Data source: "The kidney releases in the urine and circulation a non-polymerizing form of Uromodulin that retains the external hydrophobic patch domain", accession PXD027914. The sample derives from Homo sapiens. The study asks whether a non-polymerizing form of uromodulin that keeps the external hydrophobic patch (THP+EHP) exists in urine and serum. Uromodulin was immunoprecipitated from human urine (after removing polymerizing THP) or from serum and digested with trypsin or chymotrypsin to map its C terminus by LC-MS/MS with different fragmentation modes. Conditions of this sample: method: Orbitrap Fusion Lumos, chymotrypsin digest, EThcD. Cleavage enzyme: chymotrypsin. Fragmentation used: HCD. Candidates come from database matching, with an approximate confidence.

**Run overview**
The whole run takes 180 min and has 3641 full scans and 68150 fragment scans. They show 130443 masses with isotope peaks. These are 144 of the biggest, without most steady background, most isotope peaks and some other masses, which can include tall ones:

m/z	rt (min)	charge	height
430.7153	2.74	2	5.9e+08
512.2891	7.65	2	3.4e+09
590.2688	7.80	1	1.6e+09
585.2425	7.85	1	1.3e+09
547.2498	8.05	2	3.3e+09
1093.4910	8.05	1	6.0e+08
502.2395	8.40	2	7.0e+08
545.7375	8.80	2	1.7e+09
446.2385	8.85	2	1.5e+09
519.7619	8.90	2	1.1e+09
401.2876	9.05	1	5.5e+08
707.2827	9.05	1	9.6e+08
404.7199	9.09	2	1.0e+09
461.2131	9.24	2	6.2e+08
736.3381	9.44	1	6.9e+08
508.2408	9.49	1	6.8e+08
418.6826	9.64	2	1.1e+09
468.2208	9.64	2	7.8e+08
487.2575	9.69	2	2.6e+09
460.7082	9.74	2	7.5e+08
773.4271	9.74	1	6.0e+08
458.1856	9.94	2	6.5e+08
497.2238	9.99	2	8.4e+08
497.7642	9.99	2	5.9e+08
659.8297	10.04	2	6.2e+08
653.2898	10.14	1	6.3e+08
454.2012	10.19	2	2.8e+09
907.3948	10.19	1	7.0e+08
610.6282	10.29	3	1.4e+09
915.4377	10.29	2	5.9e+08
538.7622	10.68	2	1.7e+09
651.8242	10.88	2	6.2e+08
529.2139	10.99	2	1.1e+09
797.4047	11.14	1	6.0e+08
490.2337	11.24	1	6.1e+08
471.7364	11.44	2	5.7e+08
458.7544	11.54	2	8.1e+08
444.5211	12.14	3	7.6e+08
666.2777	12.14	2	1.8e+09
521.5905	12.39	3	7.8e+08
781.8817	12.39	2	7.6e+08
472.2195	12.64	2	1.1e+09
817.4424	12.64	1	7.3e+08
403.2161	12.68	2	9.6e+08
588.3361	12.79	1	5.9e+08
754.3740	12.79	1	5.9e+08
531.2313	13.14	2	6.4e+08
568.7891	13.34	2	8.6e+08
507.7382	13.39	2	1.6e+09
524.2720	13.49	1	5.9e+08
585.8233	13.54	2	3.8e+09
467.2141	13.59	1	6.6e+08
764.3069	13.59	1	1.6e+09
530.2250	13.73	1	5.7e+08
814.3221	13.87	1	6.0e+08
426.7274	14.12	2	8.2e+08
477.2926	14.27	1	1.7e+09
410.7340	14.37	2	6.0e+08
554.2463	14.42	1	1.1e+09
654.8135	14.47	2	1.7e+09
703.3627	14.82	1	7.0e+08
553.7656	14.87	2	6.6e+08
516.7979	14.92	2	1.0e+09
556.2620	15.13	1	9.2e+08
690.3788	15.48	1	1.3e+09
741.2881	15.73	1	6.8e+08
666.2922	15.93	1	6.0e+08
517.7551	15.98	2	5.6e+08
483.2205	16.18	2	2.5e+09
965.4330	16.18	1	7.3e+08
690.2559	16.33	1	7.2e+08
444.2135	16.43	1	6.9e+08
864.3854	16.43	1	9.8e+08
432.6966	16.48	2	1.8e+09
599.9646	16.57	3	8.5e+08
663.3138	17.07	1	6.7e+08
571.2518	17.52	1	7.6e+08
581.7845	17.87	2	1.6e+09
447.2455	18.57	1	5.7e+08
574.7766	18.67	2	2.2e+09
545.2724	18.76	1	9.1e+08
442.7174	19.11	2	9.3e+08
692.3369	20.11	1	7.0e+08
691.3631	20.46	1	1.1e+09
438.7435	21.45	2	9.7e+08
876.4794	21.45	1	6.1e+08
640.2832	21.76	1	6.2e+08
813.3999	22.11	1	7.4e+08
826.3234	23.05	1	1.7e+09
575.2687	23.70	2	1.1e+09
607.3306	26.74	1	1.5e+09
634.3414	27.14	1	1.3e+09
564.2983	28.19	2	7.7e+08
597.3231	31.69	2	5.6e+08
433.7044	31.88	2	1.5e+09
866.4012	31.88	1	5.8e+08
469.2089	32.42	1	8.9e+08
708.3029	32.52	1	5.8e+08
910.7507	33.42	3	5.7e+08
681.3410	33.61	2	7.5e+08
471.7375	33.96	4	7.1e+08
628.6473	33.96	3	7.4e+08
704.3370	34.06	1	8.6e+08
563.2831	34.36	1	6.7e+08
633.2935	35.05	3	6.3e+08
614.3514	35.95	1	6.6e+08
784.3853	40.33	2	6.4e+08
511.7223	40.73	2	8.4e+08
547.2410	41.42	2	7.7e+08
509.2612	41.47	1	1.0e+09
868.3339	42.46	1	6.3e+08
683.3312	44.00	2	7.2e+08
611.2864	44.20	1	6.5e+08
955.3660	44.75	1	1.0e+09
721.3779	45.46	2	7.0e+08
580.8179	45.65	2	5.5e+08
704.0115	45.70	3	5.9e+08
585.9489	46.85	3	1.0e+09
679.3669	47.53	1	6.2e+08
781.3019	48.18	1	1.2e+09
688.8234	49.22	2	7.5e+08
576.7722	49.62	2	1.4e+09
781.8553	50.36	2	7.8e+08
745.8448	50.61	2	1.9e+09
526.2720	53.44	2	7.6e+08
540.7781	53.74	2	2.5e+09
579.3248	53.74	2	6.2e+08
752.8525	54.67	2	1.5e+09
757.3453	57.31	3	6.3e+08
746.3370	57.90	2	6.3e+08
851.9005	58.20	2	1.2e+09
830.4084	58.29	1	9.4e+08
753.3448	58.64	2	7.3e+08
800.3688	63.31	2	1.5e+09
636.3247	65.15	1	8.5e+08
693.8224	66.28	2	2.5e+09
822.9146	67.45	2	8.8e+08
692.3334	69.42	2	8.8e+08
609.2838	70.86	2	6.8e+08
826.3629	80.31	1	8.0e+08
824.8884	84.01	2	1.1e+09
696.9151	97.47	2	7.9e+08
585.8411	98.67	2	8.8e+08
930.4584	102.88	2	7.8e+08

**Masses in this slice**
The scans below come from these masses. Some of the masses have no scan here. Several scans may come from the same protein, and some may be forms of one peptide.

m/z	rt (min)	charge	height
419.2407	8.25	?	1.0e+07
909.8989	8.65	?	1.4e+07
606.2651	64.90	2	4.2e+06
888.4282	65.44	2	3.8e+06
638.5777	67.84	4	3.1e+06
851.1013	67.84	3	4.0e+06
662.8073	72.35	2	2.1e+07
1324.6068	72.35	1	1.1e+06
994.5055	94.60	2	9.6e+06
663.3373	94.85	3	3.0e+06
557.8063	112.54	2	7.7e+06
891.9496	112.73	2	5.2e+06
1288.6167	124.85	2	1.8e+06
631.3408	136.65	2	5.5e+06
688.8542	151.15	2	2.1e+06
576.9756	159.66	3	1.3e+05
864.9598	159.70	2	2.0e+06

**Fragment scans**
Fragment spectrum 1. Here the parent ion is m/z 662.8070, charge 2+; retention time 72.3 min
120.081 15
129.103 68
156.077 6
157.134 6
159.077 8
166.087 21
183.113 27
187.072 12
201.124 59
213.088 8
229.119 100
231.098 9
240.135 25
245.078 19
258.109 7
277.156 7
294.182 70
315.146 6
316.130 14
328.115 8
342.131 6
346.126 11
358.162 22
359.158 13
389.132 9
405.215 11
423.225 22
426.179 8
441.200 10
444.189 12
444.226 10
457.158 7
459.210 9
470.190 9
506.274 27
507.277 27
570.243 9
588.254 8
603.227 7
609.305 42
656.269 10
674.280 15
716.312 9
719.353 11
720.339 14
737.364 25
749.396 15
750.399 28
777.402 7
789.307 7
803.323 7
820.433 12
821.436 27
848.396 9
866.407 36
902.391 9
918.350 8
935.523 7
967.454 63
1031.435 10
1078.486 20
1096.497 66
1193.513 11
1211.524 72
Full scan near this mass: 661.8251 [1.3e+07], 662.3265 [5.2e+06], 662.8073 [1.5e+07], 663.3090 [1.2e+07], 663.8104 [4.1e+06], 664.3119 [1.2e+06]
Peak identities: y1 +F at 166.09; y2 +K at 294.18; y3 +E at 423.23; y4 +W at 609.31; y5 +Q at 737.36; y6 +E at 866.41; y7 +T at 967.45; y8 +E at 1096.50; y9 +D at 1211.52; b2 +LD at 229.12; b3 +E at 358.16; b4 +T at 459.21; b5 +E at 588.25; b6 +Q at 716.31; b7 +W at 902.39; b8 +E at 1031.44; y2-NH3 at 277.16; y3-H2O at 405.22; y5-H2O at 719.35; y5-NH3 at 720.34; y6-H2O at 848.40; y8-H2O at 1078.49; y9-H2O at 1193.51; b4-H2O at 441.20; b5-H2O at 570.24; a2 at 201.12; int ET-H2O at 213.09; int ET at 231.10; int DE at 245.08; int EQ at 258.11; int QW at 315.15; int WE at 316.13; int DET-H2O at 328.12; int DET at 346.13; int TEQ at 359.16; int EQW-H2O at 426.18; int EQW at 444.19; int WEK at 444.23; Imm-F at 120.08
Best hit: LDETEQWEKF [0.99]

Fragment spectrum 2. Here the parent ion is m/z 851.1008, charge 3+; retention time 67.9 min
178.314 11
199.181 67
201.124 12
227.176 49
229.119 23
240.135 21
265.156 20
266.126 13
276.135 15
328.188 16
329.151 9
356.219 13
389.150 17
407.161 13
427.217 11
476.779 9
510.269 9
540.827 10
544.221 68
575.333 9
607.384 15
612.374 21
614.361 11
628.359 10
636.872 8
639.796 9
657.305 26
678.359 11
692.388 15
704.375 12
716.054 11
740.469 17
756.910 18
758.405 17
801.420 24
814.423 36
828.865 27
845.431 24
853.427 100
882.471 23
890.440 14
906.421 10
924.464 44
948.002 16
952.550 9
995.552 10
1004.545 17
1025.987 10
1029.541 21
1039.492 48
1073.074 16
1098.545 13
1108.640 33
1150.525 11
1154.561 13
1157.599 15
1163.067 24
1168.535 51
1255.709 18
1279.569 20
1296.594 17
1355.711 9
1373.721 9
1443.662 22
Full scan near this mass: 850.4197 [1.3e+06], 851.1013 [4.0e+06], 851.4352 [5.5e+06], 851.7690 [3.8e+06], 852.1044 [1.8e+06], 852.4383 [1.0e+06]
Peak identities: y3 +QEM at 407.16; y4 +H at 544.22; y5 +I at 657.31; y7 +PV at 853.43; y7²⁺ at 427.22; y8 +A at 924.46; y9 +D at 1039.49; y10 +E at 1168.54; y11 +Q at 1296.59; y12 +F at 1443.66; y16²⁺ at 906.42; y19²⁺ +KQK at 1098.55; y20²⁺ +E at 1163.07; b2 +IL at 227.18; b3 +E at 356.22; b5 +KQ at 612.37; b6 +K at 740.47; b8 +PD at 952.55; b8²⁺ at 476.78; b10 +GV at 1108.64; b11 +F at 1255.71; b11²⁺ at 628.36; b12²⁺ +Q at 692.39; b13²⁺ +E at 756.91; b14²⁺ +D at 814.42; b17²⁺ +APV at 948.00; b18²⁺ +I at 1004.55; b19²⁺ +H at 1073.07; y3-H2O at 389.15; y10-H2O at 1150.53; y11-NH3 at 1279.57; y11-H2O²⁺ at 639.80; y18-NH3²⁺ at 1025.99; y20-NH3²⁺ at 1154.56; a2 at 199.18; p-NH3³⁺ at 845.43; int HQ at 266.13; int FQ at 276.14; int PVIHQ at 575.33; int PVIHQE at 704.38
Best hit: ILEKQKPDGVFQEDAPVIHQEM [0.99]

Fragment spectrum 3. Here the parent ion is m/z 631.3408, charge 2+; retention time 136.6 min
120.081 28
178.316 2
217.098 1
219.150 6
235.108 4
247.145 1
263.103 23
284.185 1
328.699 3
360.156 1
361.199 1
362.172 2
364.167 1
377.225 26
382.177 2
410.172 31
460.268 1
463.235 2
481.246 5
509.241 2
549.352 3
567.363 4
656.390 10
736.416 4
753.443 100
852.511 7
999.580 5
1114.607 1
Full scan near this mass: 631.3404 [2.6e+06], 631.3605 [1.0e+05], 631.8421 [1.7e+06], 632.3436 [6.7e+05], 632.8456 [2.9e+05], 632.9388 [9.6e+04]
Peak identities: y2 +RW at 361.20; y3 +V at 460.27; y5 +PV at 656.39; y5²⁺ at 328.70; y6 +P at 753.44; y6²⁺ at 377.23; y7 +V at 852.51; y8 +F at 999.58; y9 +D at 1114.61; b2 +FD at 263.10; b3 +F at 410.17; b4 +V at 509.24; y6-NH3 at 736.42; a2 at 235.11; a3 at 382.18; a4 at 481.25; int FV-CO at 219.15; int FV at 247.15; int DFV at 362.17; int PPVVR at 549.35; Imm-F at 120.08
Best hit: FDFVPPVVRW [0.99]

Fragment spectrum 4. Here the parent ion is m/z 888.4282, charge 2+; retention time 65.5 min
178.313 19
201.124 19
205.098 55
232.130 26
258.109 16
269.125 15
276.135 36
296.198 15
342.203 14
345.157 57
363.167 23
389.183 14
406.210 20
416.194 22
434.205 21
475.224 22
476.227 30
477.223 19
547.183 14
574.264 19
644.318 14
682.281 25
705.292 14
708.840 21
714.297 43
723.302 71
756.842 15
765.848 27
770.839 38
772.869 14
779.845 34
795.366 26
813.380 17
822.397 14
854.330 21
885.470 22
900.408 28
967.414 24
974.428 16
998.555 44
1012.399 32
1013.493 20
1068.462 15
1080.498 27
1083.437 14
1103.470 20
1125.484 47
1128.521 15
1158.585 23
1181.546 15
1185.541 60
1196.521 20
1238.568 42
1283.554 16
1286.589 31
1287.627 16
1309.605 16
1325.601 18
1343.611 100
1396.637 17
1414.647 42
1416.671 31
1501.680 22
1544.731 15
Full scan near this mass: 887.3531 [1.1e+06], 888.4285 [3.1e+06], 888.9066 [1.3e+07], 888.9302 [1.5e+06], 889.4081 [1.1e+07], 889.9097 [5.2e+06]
Peak identities: y2 +VN at 232.13; b2 +IS at 201.12; b8 at 885.47; b9 +I at 998.56; b10 +C(+57.02) at 1158.59; b11 +E at 1287.63; b11²⁺ at 644.32; b12 +E at 1416.67; b12²⁺ at 708.84; b13 +Q at 1544.73; b13²⁺ at 772.87; b14²⁺ +V at 822.40; b3-H2O at 296.20; int C(+57.02)EEQ at 547.18
Best hit: ISLQEAKDIC(+57.02)EEQVN [0.99]

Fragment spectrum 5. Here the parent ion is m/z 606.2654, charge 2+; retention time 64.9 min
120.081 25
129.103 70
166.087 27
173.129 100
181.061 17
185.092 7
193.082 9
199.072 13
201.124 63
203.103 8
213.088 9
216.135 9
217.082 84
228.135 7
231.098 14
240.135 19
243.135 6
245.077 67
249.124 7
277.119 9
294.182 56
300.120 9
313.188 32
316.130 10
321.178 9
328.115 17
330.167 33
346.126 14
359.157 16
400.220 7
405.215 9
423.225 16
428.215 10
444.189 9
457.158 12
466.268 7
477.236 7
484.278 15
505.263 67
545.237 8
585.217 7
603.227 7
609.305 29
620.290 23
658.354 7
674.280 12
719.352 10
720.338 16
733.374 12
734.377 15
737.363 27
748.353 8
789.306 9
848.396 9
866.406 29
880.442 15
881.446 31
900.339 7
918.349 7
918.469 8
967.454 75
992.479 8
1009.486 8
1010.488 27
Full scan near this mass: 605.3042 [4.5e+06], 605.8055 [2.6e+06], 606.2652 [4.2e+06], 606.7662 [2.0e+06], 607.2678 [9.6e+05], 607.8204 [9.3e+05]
Against scan 1, the neutral mass is about 113.08 Da lighter. Shared peaks include scan 1's y1, y2, y3, y4, y5, y6 and y7. Shifted by that mass: scan 1's b3 to 245.08 (b2 here), b4 to 346.13 (b3 here), b6 to 603.23 (b5 here), b7 to 789.31 (b6 here), b8 to 918.35 (b7 here).
Peak identities: y1 +F at 166.09; y2 +K at 294.18; y3 +E at 423.23; y4 +W at 609.31; y5 +Q at 737.36; y6 +E at 866.41; y7 +T at 967.45; b2 +DE at 245.08; b3 +T at 346.13; b5 +EQ at 603.23; b6 +W at 789.31; b7 +E at 918.35; y3-H2O at 405.22; y5-H2O at 719.35; y5-NH3 at 720.34; y6-H2O at 848.40; b3-H2O at 328.12; b4-H2O at 457.16; b5-H2O at 585.22; b7-H2O at 900.34; a2 at 217.08; int ET-CO at 203.10; int ET-H2O at 213.09; int ET at 231.10; int WE at 316.13; int TEQ at 359.16; int EQW at 444.19; int TEQW at 545.24; Imm-F at 120.08
Best hit: DETEQWEKF [0.99]

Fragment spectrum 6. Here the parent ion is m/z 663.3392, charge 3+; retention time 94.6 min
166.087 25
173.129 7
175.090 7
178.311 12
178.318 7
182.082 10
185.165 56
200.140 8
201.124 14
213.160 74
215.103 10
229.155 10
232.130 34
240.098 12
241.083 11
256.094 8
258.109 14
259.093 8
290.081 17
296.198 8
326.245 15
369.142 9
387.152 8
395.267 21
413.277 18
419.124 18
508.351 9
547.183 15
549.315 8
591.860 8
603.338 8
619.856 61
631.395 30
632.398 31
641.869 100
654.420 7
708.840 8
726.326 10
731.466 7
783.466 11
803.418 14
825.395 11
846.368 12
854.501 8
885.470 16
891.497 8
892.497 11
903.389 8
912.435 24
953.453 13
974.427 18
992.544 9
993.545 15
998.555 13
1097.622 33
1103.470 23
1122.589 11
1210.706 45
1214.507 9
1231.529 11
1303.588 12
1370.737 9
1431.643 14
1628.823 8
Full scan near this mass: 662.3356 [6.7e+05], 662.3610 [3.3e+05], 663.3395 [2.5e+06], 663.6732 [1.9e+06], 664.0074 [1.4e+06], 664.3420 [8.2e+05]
Relative to scan 4, this peptide measures about 212.15 Da heavier. The peaks in common include scan 4's y2. Moved by the same mass: that scan's b2 to 413.28 (b4 here), b8 to 1097.62 (b10 here), b9 to 1210.71 (b11 here), b10 to 1370.74 (b12 here), b12 to 1628.82 (b14 here).
Peak identities: y2 +VN at 232.13; b2 +VL at 213.16; b3 +I at 326.25; b4 +S at 413.28; b6 +LQ at 654.42; b7 +E at 783.47; b8 +A at 854.50; b10 +KD at 1097.62; b10²⁺ at 549.32; b11 +I at 1210.71; b12 +C(+57.02) at 1370.74; b14 +EE at 1628.82; y2-NH3 at 215.10; b4-H2O at 395.27; b5-H2O at 508.35; a2 at 185.17; int EEQ-H2O at 369.14; int EEQ at 387.15; int C(+57.02)EE at 419.12; int C(+57.02)EEQ at 547.18
Best hit: VLISLQEAKDIC(+57.02)EEQVN [0.99]

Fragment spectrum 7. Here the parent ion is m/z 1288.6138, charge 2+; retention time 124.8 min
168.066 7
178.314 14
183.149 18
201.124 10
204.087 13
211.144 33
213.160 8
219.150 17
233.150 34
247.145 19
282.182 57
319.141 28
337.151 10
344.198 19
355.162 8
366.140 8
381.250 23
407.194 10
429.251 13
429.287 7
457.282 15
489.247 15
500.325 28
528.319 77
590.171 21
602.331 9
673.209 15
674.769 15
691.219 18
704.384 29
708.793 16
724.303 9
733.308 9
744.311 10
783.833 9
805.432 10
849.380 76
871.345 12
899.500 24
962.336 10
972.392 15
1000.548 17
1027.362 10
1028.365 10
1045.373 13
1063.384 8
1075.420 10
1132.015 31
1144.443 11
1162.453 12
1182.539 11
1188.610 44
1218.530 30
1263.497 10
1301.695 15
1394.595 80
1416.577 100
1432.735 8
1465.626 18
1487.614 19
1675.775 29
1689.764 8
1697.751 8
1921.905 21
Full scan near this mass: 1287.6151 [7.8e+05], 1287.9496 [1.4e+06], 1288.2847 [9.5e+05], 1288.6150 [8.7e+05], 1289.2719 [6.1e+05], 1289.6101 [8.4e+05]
Peak identities: y2 +HY at 319.14; y4 +AV at 489.25; y5 +I at 602.33; y8 +PTV at 899.50; y9 +T at 1000.55; y11 +GM at 1188.61; y12 +I at 1301.70; y13 +M at 1432.74; y21²⁺ at 1132.02; y22²⁺ +T at 1182.54; b2 +IV at 213.16
Best hit: IVTPSGC(+57.02)GEQN(+0.98)MIGMTPTVIAVHY [0.80]; or IVTPSGC(+57.02)GEQ(+0.98)NMIGMTPTVIAVHY [0.10]
Positional isomers that this scan does not fully resolve.

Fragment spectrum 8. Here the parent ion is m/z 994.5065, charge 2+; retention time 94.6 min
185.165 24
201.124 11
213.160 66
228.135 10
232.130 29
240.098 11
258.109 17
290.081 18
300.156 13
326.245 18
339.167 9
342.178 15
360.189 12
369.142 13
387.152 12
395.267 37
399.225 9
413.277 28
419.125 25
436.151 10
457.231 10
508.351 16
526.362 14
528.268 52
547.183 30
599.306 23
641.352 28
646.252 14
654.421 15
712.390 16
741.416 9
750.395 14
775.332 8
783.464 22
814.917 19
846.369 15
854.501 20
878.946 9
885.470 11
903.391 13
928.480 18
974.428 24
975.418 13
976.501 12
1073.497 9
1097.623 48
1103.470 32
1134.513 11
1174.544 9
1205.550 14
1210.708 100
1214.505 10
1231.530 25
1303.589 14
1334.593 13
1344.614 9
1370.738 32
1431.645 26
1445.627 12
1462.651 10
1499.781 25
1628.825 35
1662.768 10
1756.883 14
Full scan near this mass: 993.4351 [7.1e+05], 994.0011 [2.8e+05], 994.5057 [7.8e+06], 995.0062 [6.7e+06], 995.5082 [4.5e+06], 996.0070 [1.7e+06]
Same neutral mass as scan 6, at another charge and at about the same time. Recurring here: that scan's b6, b7, b8, b10, b11, b12, b14 and y2.
Peak identities: y2 +VN at 232.13; y3 +Q at 360.19; y9 at 1134.51; y10 +A at 1205.55; y11 +E at 1334.59; y12 +Q at 1462.65; y14 +SL at 1662.77; b2 +VL at 213.16; b3 +I at 326.25; b4 +S at 413.28; b5 +L at 526.36; b6 +Q at 654.42; b7 +E at 783.46; b8 +A at 854.50; b10 +KD at 1097.62; b11 +I at 1210.71; b12 +C(+57.02) at 1370.74; b13 +E at 1499.78; b13²⁺ at 750.40; b14 +E at 1628.83; b14²⁺ at 814.92; b15 +Q at 1756.88; b15²⁺ at 878.95; b16²⁺ +V at 928.48; y3-H2O at 342.18; y12-NH3 at 1445.63; b4-H2O at 395.27; b5-H2O at 508.35; a2 at 185.17; int IS at 201.12; int QV at 228.14; int QE-H2O at 240.10; int QE at 258.11; int C(+57.02)E at 290.08; int EEQ-H2O at 369.14; int EEQ at 387.15; int C(+57.02)EE at 419.13; int C(+57.02)EEQ at 547.18
Best hit: VLISLQEAKDIC(+57.02)EEQVN [0.99]

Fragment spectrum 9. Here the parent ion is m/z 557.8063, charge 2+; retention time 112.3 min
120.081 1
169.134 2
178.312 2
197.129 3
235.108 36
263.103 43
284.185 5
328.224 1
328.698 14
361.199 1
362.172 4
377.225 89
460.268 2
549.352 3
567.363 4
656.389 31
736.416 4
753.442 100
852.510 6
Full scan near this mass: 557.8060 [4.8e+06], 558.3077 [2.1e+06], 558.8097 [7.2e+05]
Relative to scan 3, the neutral mass is about 147.07 Da lighter. The peaks in common include that scan's y2, y3, y5, y5²⁺, y6, y6²⁺ and y7. Moved by the same mass: scan 3's b3 to 263.10 (b2 here), b4 to 362.17 (b3 here).
Peak identities: y2 +RW at 361.20; y3 +V at 460.27; y5 +PV at 656.39; y5²⁺ at 328.70; y6 +P at 753.44; y6²⁺ at 377.23; y7 +V at 852.51; b2 +DF at 263.10; b3 +V at 362.17; a2 at 235.11; int VP-CO at 169.13; int VP at 197.13; int PPVVR at 549.35; Imm-F at 120.08
Best hit: DFVPPVVRW [0.99]

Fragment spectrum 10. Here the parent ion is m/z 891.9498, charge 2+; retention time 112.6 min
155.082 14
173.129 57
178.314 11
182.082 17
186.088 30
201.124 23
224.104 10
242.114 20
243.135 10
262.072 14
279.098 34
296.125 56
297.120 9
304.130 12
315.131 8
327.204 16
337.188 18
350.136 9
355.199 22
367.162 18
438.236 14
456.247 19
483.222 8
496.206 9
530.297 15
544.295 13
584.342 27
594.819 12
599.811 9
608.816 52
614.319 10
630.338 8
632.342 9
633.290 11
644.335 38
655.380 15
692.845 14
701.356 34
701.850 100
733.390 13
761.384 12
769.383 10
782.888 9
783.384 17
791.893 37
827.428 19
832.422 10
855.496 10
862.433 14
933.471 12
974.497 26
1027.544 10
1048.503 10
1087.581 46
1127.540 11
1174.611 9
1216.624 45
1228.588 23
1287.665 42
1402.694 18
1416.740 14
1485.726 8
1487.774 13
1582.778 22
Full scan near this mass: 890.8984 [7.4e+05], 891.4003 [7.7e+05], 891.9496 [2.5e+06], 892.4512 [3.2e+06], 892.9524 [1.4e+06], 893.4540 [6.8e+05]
Peak identities: y1 +Y at 182.08; y2 +N at 296.13; y3 +A at 367.16; y4 +E at 496.21; y10 at 1127.54; y11 +T at 1228.59; y14 +GSI at 1485.73; y15 +P at 1582.78; y15²⁺ at 791.89; b2 +SL at 201.12; b4 +PG at 355.20; b9 at 855.50; b11 +GD at 1027.54; b12 +F at 1174.61; b14 +LE at 1416.74; b15 +A at 1487.77; y2-NH3 at 279.10; y3-NH3 at 350.14; y15-H2O²⁺ at 782.89; y15-NH3²⁺ at 783.38; b4-H2O at 337.19; a2 at 173.13; a4 at 327.20; int PGS-H2O at 224.10; int PGS at 242.11; int EAN-H2O at 297.12; int EAN at 315.13; int PGSIT at 456.25; int PGSITK at 584.34
Best hit: SLPGSITKAGDFLEANY [0.99]

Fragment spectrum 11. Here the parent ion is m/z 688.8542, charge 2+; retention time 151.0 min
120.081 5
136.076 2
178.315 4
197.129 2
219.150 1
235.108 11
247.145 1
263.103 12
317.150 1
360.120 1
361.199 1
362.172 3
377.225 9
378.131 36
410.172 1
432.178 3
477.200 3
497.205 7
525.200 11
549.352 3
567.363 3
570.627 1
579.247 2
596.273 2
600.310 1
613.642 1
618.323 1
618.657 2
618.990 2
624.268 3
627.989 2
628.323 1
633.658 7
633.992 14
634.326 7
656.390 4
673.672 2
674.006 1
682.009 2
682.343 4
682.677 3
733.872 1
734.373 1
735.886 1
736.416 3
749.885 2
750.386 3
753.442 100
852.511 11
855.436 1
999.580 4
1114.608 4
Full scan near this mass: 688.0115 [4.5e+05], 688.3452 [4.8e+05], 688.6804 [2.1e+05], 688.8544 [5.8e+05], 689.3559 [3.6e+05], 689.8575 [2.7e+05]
Against scan 3, this peptide measures about 115.03 Da heavier. The peaks in common include scan 3's y2, y5, y6, y6²⁺, y7, y8 and y9. Moved by the same mass: scan 3's b2 to 378.13 (b3 here), b3 to 525.20 (b4 here), b4 to 624.27 (b5 here).
Peak identities: y2 +RW at 361.20; y5 +PVV at 656.39; y6 +P at 753.44; y6²⁺ at 377.23; y7 +V at 852.51; y8 +F at 999.58; y9 +D at 1114.61; b2 +DF at 263.10; b3 +D at 378.13; b4 +F at 525.20; b5 +V at 624.27; y6-NH3 at 736.42; b3-H2O at 360.12; a2 at 235.11; a4 at 497.21; a5 at 596.27; int VP at 197.13; int FV-CO at 219.15; int FV at 247.15; int DFV at 362.17; int FDF at 410.17; int PPVVR at 549.35; Imm-F at 120.08
Best hit: DFDFVPPVVRW [0.99]

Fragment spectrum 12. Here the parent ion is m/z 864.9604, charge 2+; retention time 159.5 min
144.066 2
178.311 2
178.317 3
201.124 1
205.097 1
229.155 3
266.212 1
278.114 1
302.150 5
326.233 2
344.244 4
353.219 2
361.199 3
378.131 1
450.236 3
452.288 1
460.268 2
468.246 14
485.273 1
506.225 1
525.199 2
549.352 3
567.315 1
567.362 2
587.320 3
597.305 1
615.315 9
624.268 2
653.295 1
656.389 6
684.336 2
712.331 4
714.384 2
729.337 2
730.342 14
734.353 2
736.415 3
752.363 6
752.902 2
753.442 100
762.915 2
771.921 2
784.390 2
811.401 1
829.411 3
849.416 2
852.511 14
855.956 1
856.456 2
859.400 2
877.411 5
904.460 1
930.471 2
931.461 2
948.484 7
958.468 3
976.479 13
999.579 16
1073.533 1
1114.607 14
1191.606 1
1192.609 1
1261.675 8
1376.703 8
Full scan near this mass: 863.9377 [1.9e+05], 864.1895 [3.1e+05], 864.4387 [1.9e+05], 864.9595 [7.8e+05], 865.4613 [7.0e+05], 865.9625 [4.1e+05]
Compared with scan 11, the neutral mass is about 352.21 Da heavier. The peaks in common include that scan's y2, y5, y6, y7, y8 and y9. Moved by the same mass: scan 11's b2 to 615.32 (b5 here), b3 to 730.34 (b6 here), b4 to 877.41 (b7 here), b5 to 976.48 (b8 here).
Peak identities: y1 +W at 205.10; y2 +R at 361.20; y3 +V at 460.27; y5 +PV at 656.39; y6 +P at 753.44; y7 +V at 852.51; y8 +F at 999.58; y9 +D at 1114.61; y10 +F at 1261.68; y11 +D at 1376.70; y12²⁺ +K at 752.90; b3 +(-17.03)-QLK at 353.22; b4 +D at 468.25; b5 +F at 615.32; b6 +D at 730.34; b7 +F at 877.41; b8 +V at 976.48; b9 +P at 1073.53; b13²⁺ at 762.92; y6-NH3 at 736.42; b4-H2O at 450.24; b5-H2O at 597.31; b6-H2O at 712.33; b7-H2O at 859.40; b8-H2O at 958.47; a5 at 587.32; a7 at 849.42; a8 at 948.48; p-H2O²⁺ at 855.96; int DFD at 378.13; int KDFD at 506.23; int DFDF at 525.20; int PPVVR at 549.35; p-H2O²⁺ iso1 at 856.46
Best hit: (-17.03)-QLKDFDFVPPVVRW [0.99]

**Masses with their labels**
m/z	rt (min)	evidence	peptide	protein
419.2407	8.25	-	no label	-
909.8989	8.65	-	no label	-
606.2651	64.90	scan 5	DETEQWEKF	C3
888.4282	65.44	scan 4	ISLQEAKDIC(+57.02)EEQVN	C3
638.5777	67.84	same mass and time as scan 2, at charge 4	ILEKQKPDGVFQEDAPVIHQEM	C3
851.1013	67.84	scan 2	ILEKQKPDGVFQEDAPVIHQEM	C3
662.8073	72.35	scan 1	LDETEQWEKF	C3
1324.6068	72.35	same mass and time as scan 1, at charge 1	LDETEQWEKF	C3
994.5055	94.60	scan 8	VLISLQEAKDIC(+57.02)EEQVN	C3
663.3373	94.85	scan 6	VLISLQEAKDIC(+57.02)EEQVN	C3
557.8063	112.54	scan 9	DFVPPVVRW	C3
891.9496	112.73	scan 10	SLPGSITKAGDFLEANY	C3
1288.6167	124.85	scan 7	IVTPSGC(+57.02)GEQN(+0.98)MIGMTPTVIAVHY (site uncertain)	C3
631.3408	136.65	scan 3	FDFVPPVVRW	C3
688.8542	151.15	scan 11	DFDFVPPVVRW	C3
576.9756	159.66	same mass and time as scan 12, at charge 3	(-17.03)-QLKDFDFVPPVVRW	C3
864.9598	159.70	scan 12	(-17.03)-QLKDFDFVPPVVRW	C3

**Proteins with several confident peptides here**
- Scans 1, 2, 3, 4, 5, 6, 7, 8, 9, 10, 11 and 12: 11 peptides of Complement C3 (C3, P01024). These scans cover residues 1004-1037, 1108-1129, 1147-1180 and 1242-1255 of its 1663 residues.